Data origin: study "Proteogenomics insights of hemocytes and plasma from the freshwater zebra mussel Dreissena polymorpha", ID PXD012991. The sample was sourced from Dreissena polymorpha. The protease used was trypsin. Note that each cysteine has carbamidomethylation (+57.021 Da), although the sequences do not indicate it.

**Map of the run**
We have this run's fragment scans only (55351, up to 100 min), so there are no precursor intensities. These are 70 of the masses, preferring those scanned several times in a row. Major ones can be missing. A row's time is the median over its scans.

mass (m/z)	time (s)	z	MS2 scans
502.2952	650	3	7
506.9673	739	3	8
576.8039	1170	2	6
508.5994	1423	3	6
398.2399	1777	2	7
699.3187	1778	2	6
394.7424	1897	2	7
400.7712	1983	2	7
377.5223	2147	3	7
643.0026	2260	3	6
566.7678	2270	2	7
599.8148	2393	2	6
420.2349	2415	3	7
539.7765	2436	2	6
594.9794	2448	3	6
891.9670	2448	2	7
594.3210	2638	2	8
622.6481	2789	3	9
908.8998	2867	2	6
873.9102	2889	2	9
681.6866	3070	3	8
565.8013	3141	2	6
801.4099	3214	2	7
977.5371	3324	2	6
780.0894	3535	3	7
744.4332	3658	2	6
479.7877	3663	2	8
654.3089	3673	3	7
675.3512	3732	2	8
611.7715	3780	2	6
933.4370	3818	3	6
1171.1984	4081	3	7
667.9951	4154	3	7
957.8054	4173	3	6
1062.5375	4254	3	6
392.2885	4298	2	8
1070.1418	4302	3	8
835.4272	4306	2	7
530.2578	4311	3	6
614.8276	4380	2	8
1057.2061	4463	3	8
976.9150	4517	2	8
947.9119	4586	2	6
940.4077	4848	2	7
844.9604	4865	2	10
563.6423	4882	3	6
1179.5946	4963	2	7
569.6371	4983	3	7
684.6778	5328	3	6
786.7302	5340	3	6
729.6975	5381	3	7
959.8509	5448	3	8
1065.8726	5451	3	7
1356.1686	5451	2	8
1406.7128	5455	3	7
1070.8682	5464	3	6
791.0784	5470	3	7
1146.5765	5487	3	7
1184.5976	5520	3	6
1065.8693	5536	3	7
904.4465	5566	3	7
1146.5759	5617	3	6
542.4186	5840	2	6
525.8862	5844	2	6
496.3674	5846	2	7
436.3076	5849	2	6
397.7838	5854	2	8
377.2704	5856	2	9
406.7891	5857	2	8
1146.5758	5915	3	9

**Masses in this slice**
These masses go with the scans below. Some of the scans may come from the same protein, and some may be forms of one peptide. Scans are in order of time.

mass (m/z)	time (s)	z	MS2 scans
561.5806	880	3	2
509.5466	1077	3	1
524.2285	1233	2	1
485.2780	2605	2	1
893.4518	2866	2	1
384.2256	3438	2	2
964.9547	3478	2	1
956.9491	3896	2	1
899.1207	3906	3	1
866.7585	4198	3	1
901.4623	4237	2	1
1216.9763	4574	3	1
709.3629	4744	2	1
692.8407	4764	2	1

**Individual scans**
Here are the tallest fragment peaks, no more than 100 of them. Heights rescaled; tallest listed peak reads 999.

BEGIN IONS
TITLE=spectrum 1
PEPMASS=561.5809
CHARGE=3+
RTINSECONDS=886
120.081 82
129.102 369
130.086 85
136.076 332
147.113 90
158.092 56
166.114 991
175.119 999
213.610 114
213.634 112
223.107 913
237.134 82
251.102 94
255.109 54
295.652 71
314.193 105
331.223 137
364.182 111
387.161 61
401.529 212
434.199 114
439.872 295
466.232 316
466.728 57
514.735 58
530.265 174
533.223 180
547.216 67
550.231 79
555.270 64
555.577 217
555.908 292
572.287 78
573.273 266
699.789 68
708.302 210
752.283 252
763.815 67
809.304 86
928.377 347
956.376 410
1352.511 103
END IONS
Assigned peaks: 175.119 [y1 +R] | 331.223 [y2 +R] | 166.114 [y2^2] | 295.652 [y5^2 +GSD] | 364.182 [y6^2 +H] | 466.232 [y8^2 +GF] | 439.872 [y11^3 +DRD] | 251.102 [b2 +SY] | 752.283 [b6] | 809.304 [b7 +G] | 956.376 [b8 +F] | 547.216 [b9^2 +H] | 1352.511 [b12 +GSD] | 158.092 [y1-NH3] | 314.193 [y2-NH3] | 572.287 [y5-H2O] | 573.273 [y5-NH3] | 514.735 [y9-H2O^2] | 708.302 [y12-NH3^2] | 223.107 [a2] | 928.377 [a8] | 555.577 [prec-H2O^3] | 555.908 [prec-NH3^3] | 387.161 [int. DDR] | 120.081 [F immonium] | 136.076 [Y immonium]
First choice: SYDDRDGFHGSDRR
Est. probability: 99%
Not ruled out: none close
Protein: Uncharacterized protein (DPMN_181086, A0A9D4DD59)

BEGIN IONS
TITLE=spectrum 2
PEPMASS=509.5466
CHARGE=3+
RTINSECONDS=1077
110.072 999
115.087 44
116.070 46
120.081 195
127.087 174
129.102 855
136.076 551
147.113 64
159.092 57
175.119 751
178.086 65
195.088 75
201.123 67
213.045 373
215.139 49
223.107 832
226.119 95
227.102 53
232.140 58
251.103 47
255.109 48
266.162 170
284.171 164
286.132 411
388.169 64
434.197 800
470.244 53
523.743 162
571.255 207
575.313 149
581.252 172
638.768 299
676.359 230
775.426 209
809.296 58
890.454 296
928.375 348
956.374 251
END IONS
Compared with scan 1, this peptide measures about 156.10 Da lighter. Recurring here: scan 1's b2, b7, b8 and y1. Shifted by that mass, divided by the ion's charge: scan 1's y6^2 to 286.132 (y5^2 here).
Assigned peaks: 175.119 [y1 +R] | 434.197 [y4 +GSD] | 571.255 [y5 +H] | 286.132 [y5^2] | 523.743 [y9^2] | 581.252 [y10^2 +D] | 638.768 [y11^2 +D] | 251.103 [b2 +SY] | 809.296 [b7] | 956.374 [b8 +F] | 223.107 [a2] | 928.375 [a8] | 195.088 [int. HG] | 110.072 [H immonium] | 120.081 [F immonium] | 136.076 [Y immonium]
First choice: SYDDRDGFHGSDR
Est. probability: 99%
Not ruled out: none close
Protein: Uncharacterized protein (DPMN_181086, A0A9D4DD59)

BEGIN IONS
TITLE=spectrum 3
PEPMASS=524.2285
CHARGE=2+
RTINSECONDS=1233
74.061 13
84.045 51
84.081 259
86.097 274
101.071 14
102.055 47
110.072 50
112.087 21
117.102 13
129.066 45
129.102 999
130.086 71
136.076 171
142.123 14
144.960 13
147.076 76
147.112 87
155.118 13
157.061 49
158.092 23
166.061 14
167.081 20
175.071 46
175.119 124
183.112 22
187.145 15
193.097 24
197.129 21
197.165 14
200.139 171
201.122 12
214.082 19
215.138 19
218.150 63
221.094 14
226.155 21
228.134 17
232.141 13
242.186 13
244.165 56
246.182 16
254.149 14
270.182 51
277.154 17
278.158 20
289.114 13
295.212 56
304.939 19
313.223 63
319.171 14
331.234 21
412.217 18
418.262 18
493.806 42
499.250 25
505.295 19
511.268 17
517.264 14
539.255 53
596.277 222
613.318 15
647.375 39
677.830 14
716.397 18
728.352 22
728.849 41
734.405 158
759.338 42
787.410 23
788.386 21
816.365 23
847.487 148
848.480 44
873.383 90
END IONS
Assigned peaks: 175.119 [y1 +R] | 232.141 [y2 +G] | 319.171 [y3 +S] | 539.255 [y5 +GY] | 596.277 [y6 +G] | 759.338 [y7 +Y] | 816.365 [y8 +G] | 873.383 [y9 +G] | 175.071 [b2 +SS] | 289.114 [b4 +GG] | 158.092 [y1-NH3] | 157.061 [b2-H2O] | 214.082 [b3-H2O] | 147.076 [a2] | 112.087 [R-NH3 immonium] | 136.076 [Y immonium]
First choice: SSGGYGGYSGR
Est. probability: 99%
Not ruled out: none close
Protein: Uncharacterized protein (DPMN_181086, A0A9D4DD59)

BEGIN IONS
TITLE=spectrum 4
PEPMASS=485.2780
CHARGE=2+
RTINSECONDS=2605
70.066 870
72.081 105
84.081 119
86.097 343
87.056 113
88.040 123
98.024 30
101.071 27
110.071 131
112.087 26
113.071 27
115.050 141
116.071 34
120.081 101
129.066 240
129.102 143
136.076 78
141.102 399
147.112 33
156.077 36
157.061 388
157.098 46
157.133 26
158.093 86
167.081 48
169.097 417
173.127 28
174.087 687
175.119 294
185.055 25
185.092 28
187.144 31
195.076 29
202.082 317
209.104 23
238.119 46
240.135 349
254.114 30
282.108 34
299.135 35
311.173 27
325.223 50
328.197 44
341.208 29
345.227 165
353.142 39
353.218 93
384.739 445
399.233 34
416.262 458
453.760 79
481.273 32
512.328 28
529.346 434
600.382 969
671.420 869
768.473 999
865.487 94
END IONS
Assigned peaks: 175.119 [y1 +R] | 345.227 [y3 +GL] | 416.262 [y4 +A] | 529.346 [y5 +L] | 600.382 [y6 +A] | 671.420 [y7 +A] | 768.473 [y8 +P] | 384.739 [y8^2] | 202.082 [b2 +NS] | 299.135 [b3 +P] | 158.093 [y1-NH3] | 328.197 [y3-NH3] | 399.233 [y4-NH3] | 185.055 [b2-NH3] | 282.108 [b3-NH3] | 353.142 [b4-NH3] | 87.056 [a1] | 174.087 [a2] | 101.071 [int. AG-CO] | 129.066 [int. AG] | 141.102 [int. PA-CO] | 157.098 [int. SP-CO] | 167.081 [int. SP-H2O] | 169.097 [int. PA] | 185.092 [int. SP] | 240.135 [int. PAA] | 353.218 [int. PAAL] | 70.066 [P immonium] | 86.097 [L/I immonium] | 112.087 [R-NH3 immonium]
First choice: NSPAALAGLR
Est. probability: 99%
Not ruled out: none close
Protein: PDZ domain-containing protein (DPMN_083918, A0A9D3Y9V6)

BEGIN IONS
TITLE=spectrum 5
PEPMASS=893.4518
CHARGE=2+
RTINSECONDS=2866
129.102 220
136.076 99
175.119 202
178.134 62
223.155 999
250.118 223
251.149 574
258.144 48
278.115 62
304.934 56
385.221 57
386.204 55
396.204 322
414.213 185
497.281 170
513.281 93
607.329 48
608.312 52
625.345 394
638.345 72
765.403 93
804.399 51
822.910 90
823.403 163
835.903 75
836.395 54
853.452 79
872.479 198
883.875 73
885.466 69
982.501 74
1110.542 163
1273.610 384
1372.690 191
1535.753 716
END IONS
Assigned peaks: 175.119 [y1 +R] | 497.281 [y5] | 625.345 [y6 +Q] | 853.452 [y8 +LD] | 982.501 [y9 +E] | 1110.542 [y10 +Q] | 1273.610 [y11 +Y] | 1372.690 [y12 +V] | 1535.753 [y13 +Y] | 251.149 [b2 +HI] | 414.213 [b3 +Y] | 513.281 [b4 +V] | 804.399 [b6 +YQ] | 608.312 [y6-NH3] | 396.204 [b3-H2O] | 223.155 [a2] | 136.076 [Y immonium]
First choice: HIYVYQELDQPGAPR
Est. probability: 99%
Not ruled out: none close
Protein: Ku70/Ku80 N-terminal alpha/beta domain-containing protein (DPMN_011437, A0A9D4N1R5)

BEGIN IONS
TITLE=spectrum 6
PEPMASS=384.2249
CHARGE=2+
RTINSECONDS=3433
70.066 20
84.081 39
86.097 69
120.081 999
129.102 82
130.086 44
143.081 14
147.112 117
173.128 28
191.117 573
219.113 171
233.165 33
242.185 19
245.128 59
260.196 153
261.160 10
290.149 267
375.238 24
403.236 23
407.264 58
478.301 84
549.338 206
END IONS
Assigned peaks: 147.112 [y1 +K] | 260.196 [y2 +L] | 478.301 [y4 +FA] | 549.338 [y5 +A] | 219.113 [b2 +FA] | 290.149 [b3 +A] | 129.102 [y1-H2O] | 130.086 [y1-NH3] | 242.185 [y2-H2O] | 191.117 [a2] | 143.081 [int. AA] | 403.236 [int. AFAL] | 84.081 [K-NH3 immonium] | 86.097 [L/I immonium] | 120.081 [F immonium]
First choice: FAAFALK
Est. probability: 95%
Not ruled out: none close
Protein: SAP domain-containing protein (DPMN_086613, A0A9D4KQR4)

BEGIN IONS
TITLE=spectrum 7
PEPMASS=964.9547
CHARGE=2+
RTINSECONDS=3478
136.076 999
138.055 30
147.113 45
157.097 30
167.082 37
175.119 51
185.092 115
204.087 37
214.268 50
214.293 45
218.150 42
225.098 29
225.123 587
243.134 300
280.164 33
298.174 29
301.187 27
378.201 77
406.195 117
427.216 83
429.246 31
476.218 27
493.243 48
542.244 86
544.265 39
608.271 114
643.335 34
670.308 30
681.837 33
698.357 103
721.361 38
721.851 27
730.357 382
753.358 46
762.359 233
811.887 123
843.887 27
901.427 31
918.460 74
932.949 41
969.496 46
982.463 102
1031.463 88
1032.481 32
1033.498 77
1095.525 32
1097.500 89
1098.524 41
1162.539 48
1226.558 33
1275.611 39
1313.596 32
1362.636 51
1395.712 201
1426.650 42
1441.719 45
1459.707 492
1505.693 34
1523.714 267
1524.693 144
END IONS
Assigned peaks: 147.113 [y1 +K] | 218.150 [y2 +A] | 493.243 [y4 +QM[Oxidation]] | 608.271 [y5 +D] | 982.463 [y8 +M[Oxidation]KV] | 1097.500 [y9 +D] | 670.308 [y11^2 +LE] | 1426.650 [y12 +S] | 1523.714 [y13 +P] | 762.359 [y13^2] | 843.887 [y14^2 +Y] | 243.134 [b2 +[Acetyl]-SL] | 406.195 [b3 +Y] | 301.187 [y3-CH4SO] | 429.246 [y4-CH4SO] | 476.218 [y4-NH3] | 1033.498 [y9-CH4SO] | 1162.539 [y10-CH4SO] | 1459.707 [y13-CH4SO] | 1505.693 [y13-H2O] | 730.357 [y13-CH4SO^2] | 753.358 [y13-H2O^2] | 811.887 [y14-CH4SO^2] | 225.123 [b2-H2O] | 378.201 [a3] | 932.949 [prec-CH4SO^2] | 157.097 [int. PS-CO] | 167.082 [int. PS-H2O] | 185.092 [int. PS] | 280.164 [int. PSL-H2O] | 298.174 [int. PSL] | 427.216 [int. PSLE] | 542.244 [int. PSLED] | 136.076 [Y immonium]
First choice: [Acetyl]-SLYPSLEDM[Oxidation]KVDQM[Oxidation]AK
Est. probability: 99%
Not ruled out: none close
Protein: PDZ domain-containing protein (DPMN_083918, A0A9D3Y9V6)

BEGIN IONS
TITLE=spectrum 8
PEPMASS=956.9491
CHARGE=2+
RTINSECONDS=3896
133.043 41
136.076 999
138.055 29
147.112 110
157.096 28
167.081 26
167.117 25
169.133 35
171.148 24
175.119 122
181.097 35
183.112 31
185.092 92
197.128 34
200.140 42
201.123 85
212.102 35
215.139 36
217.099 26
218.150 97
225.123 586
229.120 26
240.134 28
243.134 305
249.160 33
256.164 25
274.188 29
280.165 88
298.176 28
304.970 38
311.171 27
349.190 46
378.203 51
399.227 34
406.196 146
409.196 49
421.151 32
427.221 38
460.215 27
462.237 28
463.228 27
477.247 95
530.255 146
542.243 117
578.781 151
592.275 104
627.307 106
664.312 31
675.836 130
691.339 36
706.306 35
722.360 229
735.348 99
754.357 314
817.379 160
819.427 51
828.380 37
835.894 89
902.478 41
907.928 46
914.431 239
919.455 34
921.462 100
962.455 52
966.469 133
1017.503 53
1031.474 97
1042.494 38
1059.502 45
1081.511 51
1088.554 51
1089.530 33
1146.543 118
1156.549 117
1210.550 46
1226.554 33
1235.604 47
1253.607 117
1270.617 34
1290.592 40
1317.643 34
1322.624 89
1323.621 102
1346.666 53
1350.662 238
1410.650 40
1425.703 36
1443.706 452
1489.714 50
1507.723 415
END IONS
Relative to scan 7, this peptide measures about 16.01 Da lighter. Recurring here: that scan's b2, b3, y1 and y2. Shifted by that mass, divided by the ion's charge: that scan's y8 to 966.469, y9 to 1081.511, y12 to 1410.650, y13 to 1507.723, y13^2 to 754.357.
Assigned peaks: 147.112 [y1 +K] | 218.150 [y2 +A] | 349.190 [y3 +M] | 477.247 [y4 +Q] | 592.275 [y5 +D] | 691.339 [y6 +V] | 819.427 [y7 +K] | 966.469 [y8 +M[Oxidation]] | 1081.511 [y9 +D] | 1210.550 [y10 +E] | 1323.621 [y11 +L] | 1410.650 [y12 +S] | 1507.723 [y13 +P] | 754.357 [y13^2] | 835.894 [y14^2 +Y] | 243.134 [b2 +[Acetyl]-SL] | 406.196 [b3 +Y] | 200.140 [y2-H2O] | 201.123 [y2-NH3] | 460.215 [y4-NH3] | 902.478 [y8-CH4SO] | 1017.503 [y9-CH4SO] | 1146.543 [y10-CH4SO] | 1346.666 [y12-CH4SO] | 1443.706 [y13-CH4SO] | 1489.714 [y13-H2O] | 722.360 [y13-CH4SO^2] | 225.123 [b2-H2O] | 215.139 [a2] | 378.203 [a3] | 157.096 [int. PS-CO] | 167.081 [int. PS-H2O] | 185.092 [int. PS] | 280.165 [int. PSL-H2O] | 298.176 [int. PSL] | 427.221 [int. PSLE] | 542.243 [int. PSLED] | 136.076 [Y immonium]
First choice: [Acetyl]-SLYPSLEDM[Oxidation]KVDQMAK
Est. probability: 90%
Not ruled out: none close
Protein: PDZ domain-containing protein (DPMN_083918, A0A9D3Y9V6)

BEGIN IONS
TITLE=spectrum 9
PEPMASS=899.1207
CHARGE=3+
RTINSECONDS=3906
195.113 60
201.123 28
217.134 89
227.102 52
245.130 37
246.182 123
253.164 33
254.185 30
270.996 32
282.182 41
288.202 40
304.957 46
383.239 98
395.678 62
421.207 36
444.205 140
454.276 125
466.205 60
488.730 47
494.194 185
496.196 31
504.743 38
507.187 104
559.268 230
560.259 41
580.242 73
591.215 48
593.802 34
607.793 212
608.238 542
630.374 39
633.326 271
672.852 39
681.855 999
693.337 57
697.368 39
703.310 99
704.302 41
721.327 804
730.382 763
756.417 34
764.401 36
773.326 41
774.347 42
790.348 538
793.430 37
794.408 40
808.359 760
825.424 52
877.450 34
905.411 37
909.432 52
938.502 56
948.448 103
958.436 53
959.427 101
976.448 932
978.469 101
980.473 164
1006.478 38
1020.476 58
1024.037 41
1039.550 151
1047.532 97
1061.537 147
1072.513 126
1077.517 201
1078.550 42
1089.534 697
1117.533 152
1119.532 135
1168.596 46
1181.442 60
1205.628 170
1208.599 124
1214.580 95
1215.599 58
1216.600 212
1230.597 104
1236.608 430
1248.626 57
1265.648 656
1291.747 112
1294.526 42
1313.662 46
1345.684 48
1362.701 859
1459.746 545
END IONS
Assigned peaks: 246.182 [y2 +VK] | 383.239 [y3 +H] | 454.276 [y4 +A] | 697.368 [y6 +NE] | 825.424 [y7 +Q] | 938.502 [y8 +L] | 1039.550 [y9 +T] | 1168.596 [y10 +E] | 1265.648 [y11 +P] | 633.326 [y11^2] | 1362.701 [y12 +P] | 681.855 [y12^2] | 1459.746 [y13 +P] | 730.382 [y13^2] | 494.194 [b4] | 608.238 [b5 +N] | 721.327 [b6 +I] | 808.359 [b7 +S] | 905.411 [b8 +P] | 976.448 [b9 +A] | 488.730 [b9^2] | 1089.534 [b10 +I] | 1236.608 [b11 +F] | 1248.626 [y11-NH3] | 1345.684 [y12-NH3] | 672.852 [y12-H2O^2] | 591.215 [b5-NH3] | 703.310 [b6-H2O] | 704.302 [b6-NH3] | 790.348 [b7-H2O] | 395.678 [b7-H2O^2] | 444.205 [b8-H2O^2] | 958.436 [b9-H2O] | 959.427 [b9-NH3] | 1072.513 [b10-NH3] | 1216.600 [b22-H2O^2] | 466.205 [a4] | 948.448 [a9] | 1061.537 [a10] | 1208.599 [a11] | 195.113 [int. PP] | 201.123 [int. IS] | 217.134 [int. FP-CO] | 227.102 [int. PE] | 245.130 [int. FP] | 282.182 [int. PAI] | 421.207 [int. PPPE]
First choice: [Acetyl]-AENHNISPAIFPPPETLQNEAHVK
Est. probability: 99%
Not ruled out: none close
Protein: Acetyl-coenzyme A synthetase (DPMN_081476, A0A9D3Y8W3)

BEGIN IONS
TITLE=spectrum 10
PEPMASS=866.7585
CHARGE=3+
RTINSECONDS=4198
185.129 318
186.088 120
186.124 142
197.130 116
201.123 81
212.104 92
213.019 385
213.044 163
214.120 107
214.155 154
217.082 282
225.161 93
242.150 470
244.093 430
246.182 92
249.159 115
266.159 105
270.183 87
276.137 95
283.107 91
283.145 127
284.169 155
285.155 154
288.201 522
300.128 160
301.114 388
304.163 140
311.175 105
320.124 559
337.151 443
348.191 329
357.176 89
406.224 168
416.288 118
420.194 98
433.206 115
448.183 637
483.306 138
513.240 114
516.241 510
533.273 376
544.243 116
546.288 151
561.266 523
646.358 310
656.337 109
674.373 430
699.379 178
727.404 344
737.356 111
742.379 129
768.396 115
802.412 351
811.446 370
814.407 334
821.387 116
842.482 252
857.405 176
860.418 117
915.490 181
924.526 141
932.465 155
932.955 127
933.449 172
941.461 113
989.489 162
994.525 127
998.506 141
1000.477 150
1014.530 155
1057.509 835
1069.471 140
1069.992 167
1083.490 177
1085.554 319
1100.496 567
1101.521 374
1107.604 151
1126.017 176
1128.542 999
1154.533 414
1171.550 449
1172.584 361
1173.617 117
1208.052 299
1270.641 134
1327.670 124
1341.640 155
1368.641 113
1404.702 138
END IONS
Assigned peaks: none
First choice: no confident match

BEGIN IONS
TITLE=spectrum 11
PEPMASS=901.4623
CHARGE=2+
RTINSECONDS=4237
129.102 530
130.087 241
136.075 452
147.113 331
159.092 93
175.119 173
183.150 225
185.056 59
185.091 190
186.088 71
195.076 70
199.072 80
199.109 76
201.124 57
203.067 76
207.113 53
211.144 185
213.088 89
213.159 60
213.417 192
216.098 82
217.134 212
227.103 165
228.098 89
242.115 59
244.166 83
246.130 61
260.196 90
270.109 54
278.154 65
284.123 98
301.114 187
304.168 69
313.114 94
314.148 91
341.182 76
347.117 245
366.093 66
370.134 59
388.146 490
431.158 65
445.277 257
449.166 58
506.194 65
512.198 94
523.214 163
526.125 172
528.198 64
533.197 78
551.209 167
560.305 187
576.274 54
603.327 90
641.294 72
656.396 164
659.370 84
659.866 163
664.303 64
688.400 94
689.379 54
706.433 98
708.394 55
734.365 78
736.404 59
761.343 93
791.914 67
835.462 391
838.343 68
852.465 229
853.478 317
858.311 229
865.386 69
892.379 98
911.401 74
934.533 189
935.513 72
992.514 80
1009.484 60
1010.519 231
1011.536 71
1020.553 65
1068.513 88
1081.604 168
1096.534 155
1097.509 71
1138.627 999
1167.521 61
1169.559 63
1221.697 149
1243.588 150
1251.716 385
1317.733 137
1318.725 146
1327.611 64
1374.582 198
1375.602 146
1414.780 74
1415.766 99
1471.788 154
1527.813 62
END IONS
Assigned peaks: 147.113 [y1 +K] | 260.196 [y2 +I] | 445.277 [y4 +GQ] | 560.305 [y5 +D] | 688.400 [y6 +K] | 835.462 [y7 +F] | 934.533 [y8 +V] | 1081.604 [y9 +F] | 1138.627 [y10 +G] | 1251.716 [y11 +I] | 1414.780 [y12 +Y] | 1471.788 [y13 +G] | 736.404 [y13^2] | 203.067 [b2 +DS] | 388.146 [b4 +QG] | 551.209 [b5 +Y] | 664.303 [b6 +I] | 129.102 [y1-H2O] | 130.087 [y1-NH3] | 791.914 [y14-NH3^2] | 185.056 [b2-H2O] | 313.114 [b3-H2O] | 370.134 [b4-H2O] | 533.197 [b5-H2O] | 523.214 [a5] | 301.114 [int. DGQ] | 304.168 [int. GFV] | 136.075 [Y immonium]
First choice: DSQGYIGFVFKDGQIK
Est. probability: 99%
Not ruled out: none close
Protein: PDZ domain-containing protein (DPMN_083918, A0A9D3Y9V6)

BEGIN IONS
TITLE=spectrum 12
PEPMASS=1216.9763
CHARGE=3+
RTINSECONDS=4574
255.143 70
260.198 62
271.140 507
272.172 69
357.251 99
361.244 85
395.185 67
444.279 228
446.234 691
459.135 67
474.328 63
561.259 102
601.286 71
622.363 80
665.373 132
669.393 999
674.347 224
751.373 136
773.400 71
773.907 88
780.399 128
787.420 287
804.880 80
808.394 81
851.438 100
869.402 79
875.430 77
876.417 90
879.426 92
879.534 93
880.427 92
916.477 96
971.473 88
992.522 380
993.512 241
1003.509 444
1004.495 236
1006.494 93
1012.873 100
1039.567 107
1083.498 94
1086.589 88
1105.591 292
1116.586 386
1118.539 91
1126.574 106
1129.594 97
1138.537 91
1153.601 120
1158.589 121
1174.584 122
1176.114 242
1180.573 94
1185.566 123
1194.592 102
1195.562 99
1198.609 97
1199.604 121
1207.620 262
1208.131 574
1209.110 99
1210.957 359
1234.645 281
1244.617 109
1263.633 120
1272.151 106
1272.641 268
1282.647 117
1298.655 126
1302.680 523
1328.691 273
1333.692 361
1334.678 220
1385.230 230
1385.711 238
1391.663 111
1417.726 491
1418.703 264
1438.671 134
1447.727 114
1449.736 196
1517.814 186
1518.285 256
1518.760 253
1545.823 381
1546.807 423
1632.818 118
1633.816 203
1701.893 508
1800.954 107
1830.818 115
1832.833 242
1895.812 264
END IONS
Assigned peaks: 272.172 [y2 +PR] | 446.234 [y4 +SS] | 561.259 [y5 +D] | 674.347 [y6 +I] | 787.420 [y7 +I] | 916.477 [y8 +E] | 1003.509 [y9 +S] | 1116.586 [y10 +I] | 1302.680 [y12 +SV] | 1417.726 [y13 +D] | 1545.823 [y14 +K] | 773.400 [y14^2] | 1701.893 [y16 +GV] | 851.438 [y16^2] | 1800.954 [y17 +V] | 1207.620 [y23^2] | 1272.151 [y24^2 +E] | 1328.691 [y25^2 +I] | 1385.230 [y26^2 +L] | 1517.814 [y28^2 +HQ] | 271.140 [b3 +NGV] | 751.373 [b7] | 879.426 [b8 +Q] | 992.522 [b9 +L] | 1105.591 [b10 +I] | 1234.645 [b11 +E] | 1333.692 [b12 +V] | 1447.727 [b13 +N] | 1632.818 [b15 +GQ] | 255.143 [y2-NH3] | 1198.609 [y11-NH3] | 1263.633 [y24-NH3^2] | 808.394 [b15-NH3^2] | 993.512 [b19-H2O^2] | 1208.131 [b23-H2O^2] | 1210.957 [prec-NH3^3] | 773.907 [y14^2 isotope] | 880.427 [b8 isotope] | 1199.604 [y11-NH3 isotope] | 1633.816 [b15 isotope]
First choice: NGVLTEHQLIEVNGQNTVGVKDSVISEIIDSSPR selected as M+1
Est. probability: 70%
Not ruled out: NGVLTEHQLIEVN[Deamidated]GQNTVGVKDSVISEIIDSSPR, 15%; NGVLTEHQLIEVNGQ[Deamidated]NTVGVKDSVISEIIDSSPR, 5%; NGVLTEHQLIEVNGQN[Deamidated]TVGVKDSVISEIIDSSPR, 5%
Either deamidation, or the instrument picked a heavier isotope.
Protein: PDZ domain-containing protein (DPMN_083918, A0A9D3Y9V6)

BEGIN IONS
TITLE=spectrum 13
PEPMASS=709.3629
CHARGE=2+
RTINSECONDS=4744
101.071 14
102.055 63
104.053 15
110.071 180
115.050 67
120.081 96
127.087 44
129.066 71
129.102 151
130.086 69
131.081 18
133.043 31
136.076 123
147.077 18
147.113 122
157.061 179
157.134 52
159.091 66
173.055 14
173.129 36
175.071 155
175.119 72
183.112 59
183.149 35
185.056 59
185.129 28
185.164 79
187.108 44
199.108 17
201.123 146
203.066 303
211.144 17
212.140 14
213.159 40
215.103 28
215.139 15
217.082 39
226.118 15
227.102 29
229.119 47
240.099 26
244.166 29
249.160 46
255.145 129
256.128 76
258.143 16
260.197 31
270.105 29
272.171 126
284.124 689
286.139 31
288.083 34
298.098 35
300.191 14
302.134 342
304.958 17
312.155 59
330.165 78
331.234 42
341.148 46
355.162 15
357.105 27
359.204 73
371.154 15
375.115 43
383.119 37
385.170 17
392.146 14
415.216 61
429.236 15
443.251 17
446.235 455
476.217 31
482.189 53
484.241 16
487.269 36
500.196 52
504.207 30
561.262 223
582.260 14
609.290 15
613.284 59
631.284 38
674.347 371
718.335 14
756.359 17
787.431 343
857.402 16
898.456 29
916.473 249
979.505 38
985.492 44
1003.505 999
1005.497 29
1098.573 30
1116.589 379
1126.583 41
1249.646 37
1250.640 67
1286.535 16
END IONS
Assigned peaks: 175.119 [y1 +R] | 272.171 [y2 +P] | 359.204 [y3 +S] | 446.235 [y4 +S] | 561.262 [y5 +D] | 674.347 [y6 +I] | 787.431 [y7 +I] | 916.473 [y8 +E] | 1003.505 [y9 +S] | 1116.589 [y10 +I] | 203.066 [b2 +DS] | 302.134 [b3 +V] | 415.216 [b4 +I] | 255.145 [y2-NH3] | 898.456 [y8-H2O] | 985.492 [y9-H2O] | 1098.573 [y10-H2O] | 185.056 [b2-H2O] | 284.124 [b3-H2O] | 484.241 [b5-H2O] | 613.284 [b6-H2O] | 175.071 [a2] | 173.129 [int. IS-CO] | 183.112 [int. IS-H2O] | 185.164 [int. VI-CO] | 187.108 [int. SV] | 201.123 [int. IS] | 213.159 [int. VI] | 217.082 [int. SE] | 229.119 [int. ID] | 300.191 [int. SVI] | 312.155 [int. ISE-H2O] | 330.165 [int. ISE] | 429.236 [int. VISE] | 443.251 [int. ISEI] | 102.055 [E immonium]
First choice: DSVISEIIDSSPR
Est. probability: 99%
Not ruled out: none close
Protein: PDZ domain-containing protein (DPMN_083918, A0A9D3Y9V6)

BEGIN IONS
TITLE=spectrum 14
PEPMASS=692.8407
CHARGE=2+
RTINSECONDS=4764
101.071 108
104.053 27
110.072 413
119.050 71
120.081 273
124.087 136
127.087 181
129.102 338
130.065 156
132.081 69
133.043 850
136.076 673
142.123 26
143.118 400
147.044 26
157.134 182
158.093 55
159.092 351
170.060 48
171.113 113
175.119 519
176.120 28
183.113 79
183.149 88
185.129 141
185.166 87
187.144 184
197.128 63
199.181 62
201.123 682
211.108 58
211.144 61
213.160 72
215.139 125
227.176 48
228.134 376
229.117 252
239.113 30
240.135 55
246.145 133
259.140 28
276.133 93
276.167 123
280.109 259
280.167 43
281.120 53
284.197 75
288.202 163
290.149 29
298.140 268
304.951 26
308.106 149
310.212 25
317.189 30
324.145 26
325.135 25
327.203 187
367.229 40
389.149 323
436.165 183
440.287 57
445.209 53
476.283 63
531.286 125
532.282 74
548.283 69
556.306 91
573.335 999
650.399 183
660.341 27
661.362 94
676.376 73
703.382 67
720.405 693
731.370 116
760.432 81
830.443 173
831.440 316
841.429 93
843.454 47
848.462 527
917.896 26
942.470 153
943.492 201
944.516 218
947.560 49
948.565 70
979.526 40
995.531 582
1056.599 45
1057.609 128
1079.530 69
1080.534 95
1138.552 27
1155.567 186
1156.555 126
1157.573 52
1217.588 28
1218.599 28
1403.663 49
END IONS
Assigned peaks: 175.119 [y1 +R] | 276.167 [y2 +T] | 476.283 [y4 +SI] | 573.335 [y5 +P] | 720.405 [y6 +F] | 848.462 [y7 +Q] | 995.531 [y8 +F] | 1155.567 [y9 +C] | 229.117 [b2 +DL] | 389.149 [b3 +C] | 158.093 [y1-NH3] | 259.140 [y2-NH3] | 556.306 [y5-NH3] | 703.382 [y6-NH3] | 831.440 [y7-NH3] | 211.108 [b2-H2O] | 201.123 [a2] | 436.165 [int. CFQ] | 101.071 [Q immonium] | 120.081 [F immonium] | 133.043 [C(cam) immonium]
First choice: DLCFQFPSITR selected as M+1
Est. probability: 99%
Not ruled out: none close
Protein: Uncharacterized protein (DPMN_056120, A0A9D4CSU8)

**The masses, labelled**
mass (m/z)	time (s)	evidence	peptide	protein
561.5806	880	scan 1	SYDDRDGFHGSDRR	Uncharacterized protein (A0A9D4DD59)
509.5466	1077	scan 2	SYDDRDGFHGSDR	Uncharacterized protein (A0A9D4DD59)
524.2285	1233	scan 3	SSGGYGGYSGR	Uncharacterized protein (A0A9D4DD59)
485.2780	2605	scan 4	NSPAALAGLR	PDZ domain-containing protein (A0A9D3Y9V6)
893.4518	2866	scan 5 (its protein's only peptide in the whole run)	HIYVYQELDQPGAPR	Ku70/Ku80 N-terminal alpha/beta domain-containing protein (A0A9D4N1R5) (rests on one peptide)
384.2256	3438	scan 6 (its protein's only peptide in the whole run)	FAAFALK	SAP domain-containing protein (A0A9D4KQR4) (rests on one peptide)
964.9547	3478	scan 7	[Acetyl]-SLYPSLEDM[Oxidation]KVDQM[Oxidation]AK	PDZ domain-containing protein (A0A9D3Y9V6)
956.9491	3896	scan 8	[Acetyl]-SLYPSLEDM[Oxidation]KVDQMAK	PDZ domain-containing protein (A0A9D3Y9V6)
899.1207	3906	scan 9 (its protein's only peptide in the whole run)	[Acetyl]-AENHNISPAIFPPPETLQNEAHVK	Acetyl-coenzyme A synthetase (A0A9D3Y8W3) (rests on one peptide)
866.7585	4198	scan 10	unassigned	-
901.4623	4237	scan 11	DSQGYIGFVFKDGQIK	PDZ domain-containing protein (A0A9D3Y9V6)
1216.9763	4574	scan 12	NGVLTEHQLIEVNGQNTVGVKDSVISEIIDSSPR selected as M+1 (uncertain)	PDZ domain-containing protein (A0A9D3Y9V6)
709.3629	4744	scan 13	DSVISEIIDSSPR	PDZ domain-containing protein (A0A9D3Y9V6)
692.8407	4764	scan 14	DLCFQFPSITR selected as M+1	Uncharacterized protein (A0A9D4CSU8)

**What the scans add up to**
- Scans 1, 2 and 3: 3 peptides of Uncharacterized protein (DPMN_181086, A0A9D4DD59). These scans cover residues 30-54 of its 141 residues.
- Scans 4, 7, 8, 11, 12 and 13: 5 peptides of PDZ domain-containing protein (DPMN_083918, A0A9D3Y9V6). These scans cover residues 2-17, 144-153, 204-219 and 230-263 of its 298 residues.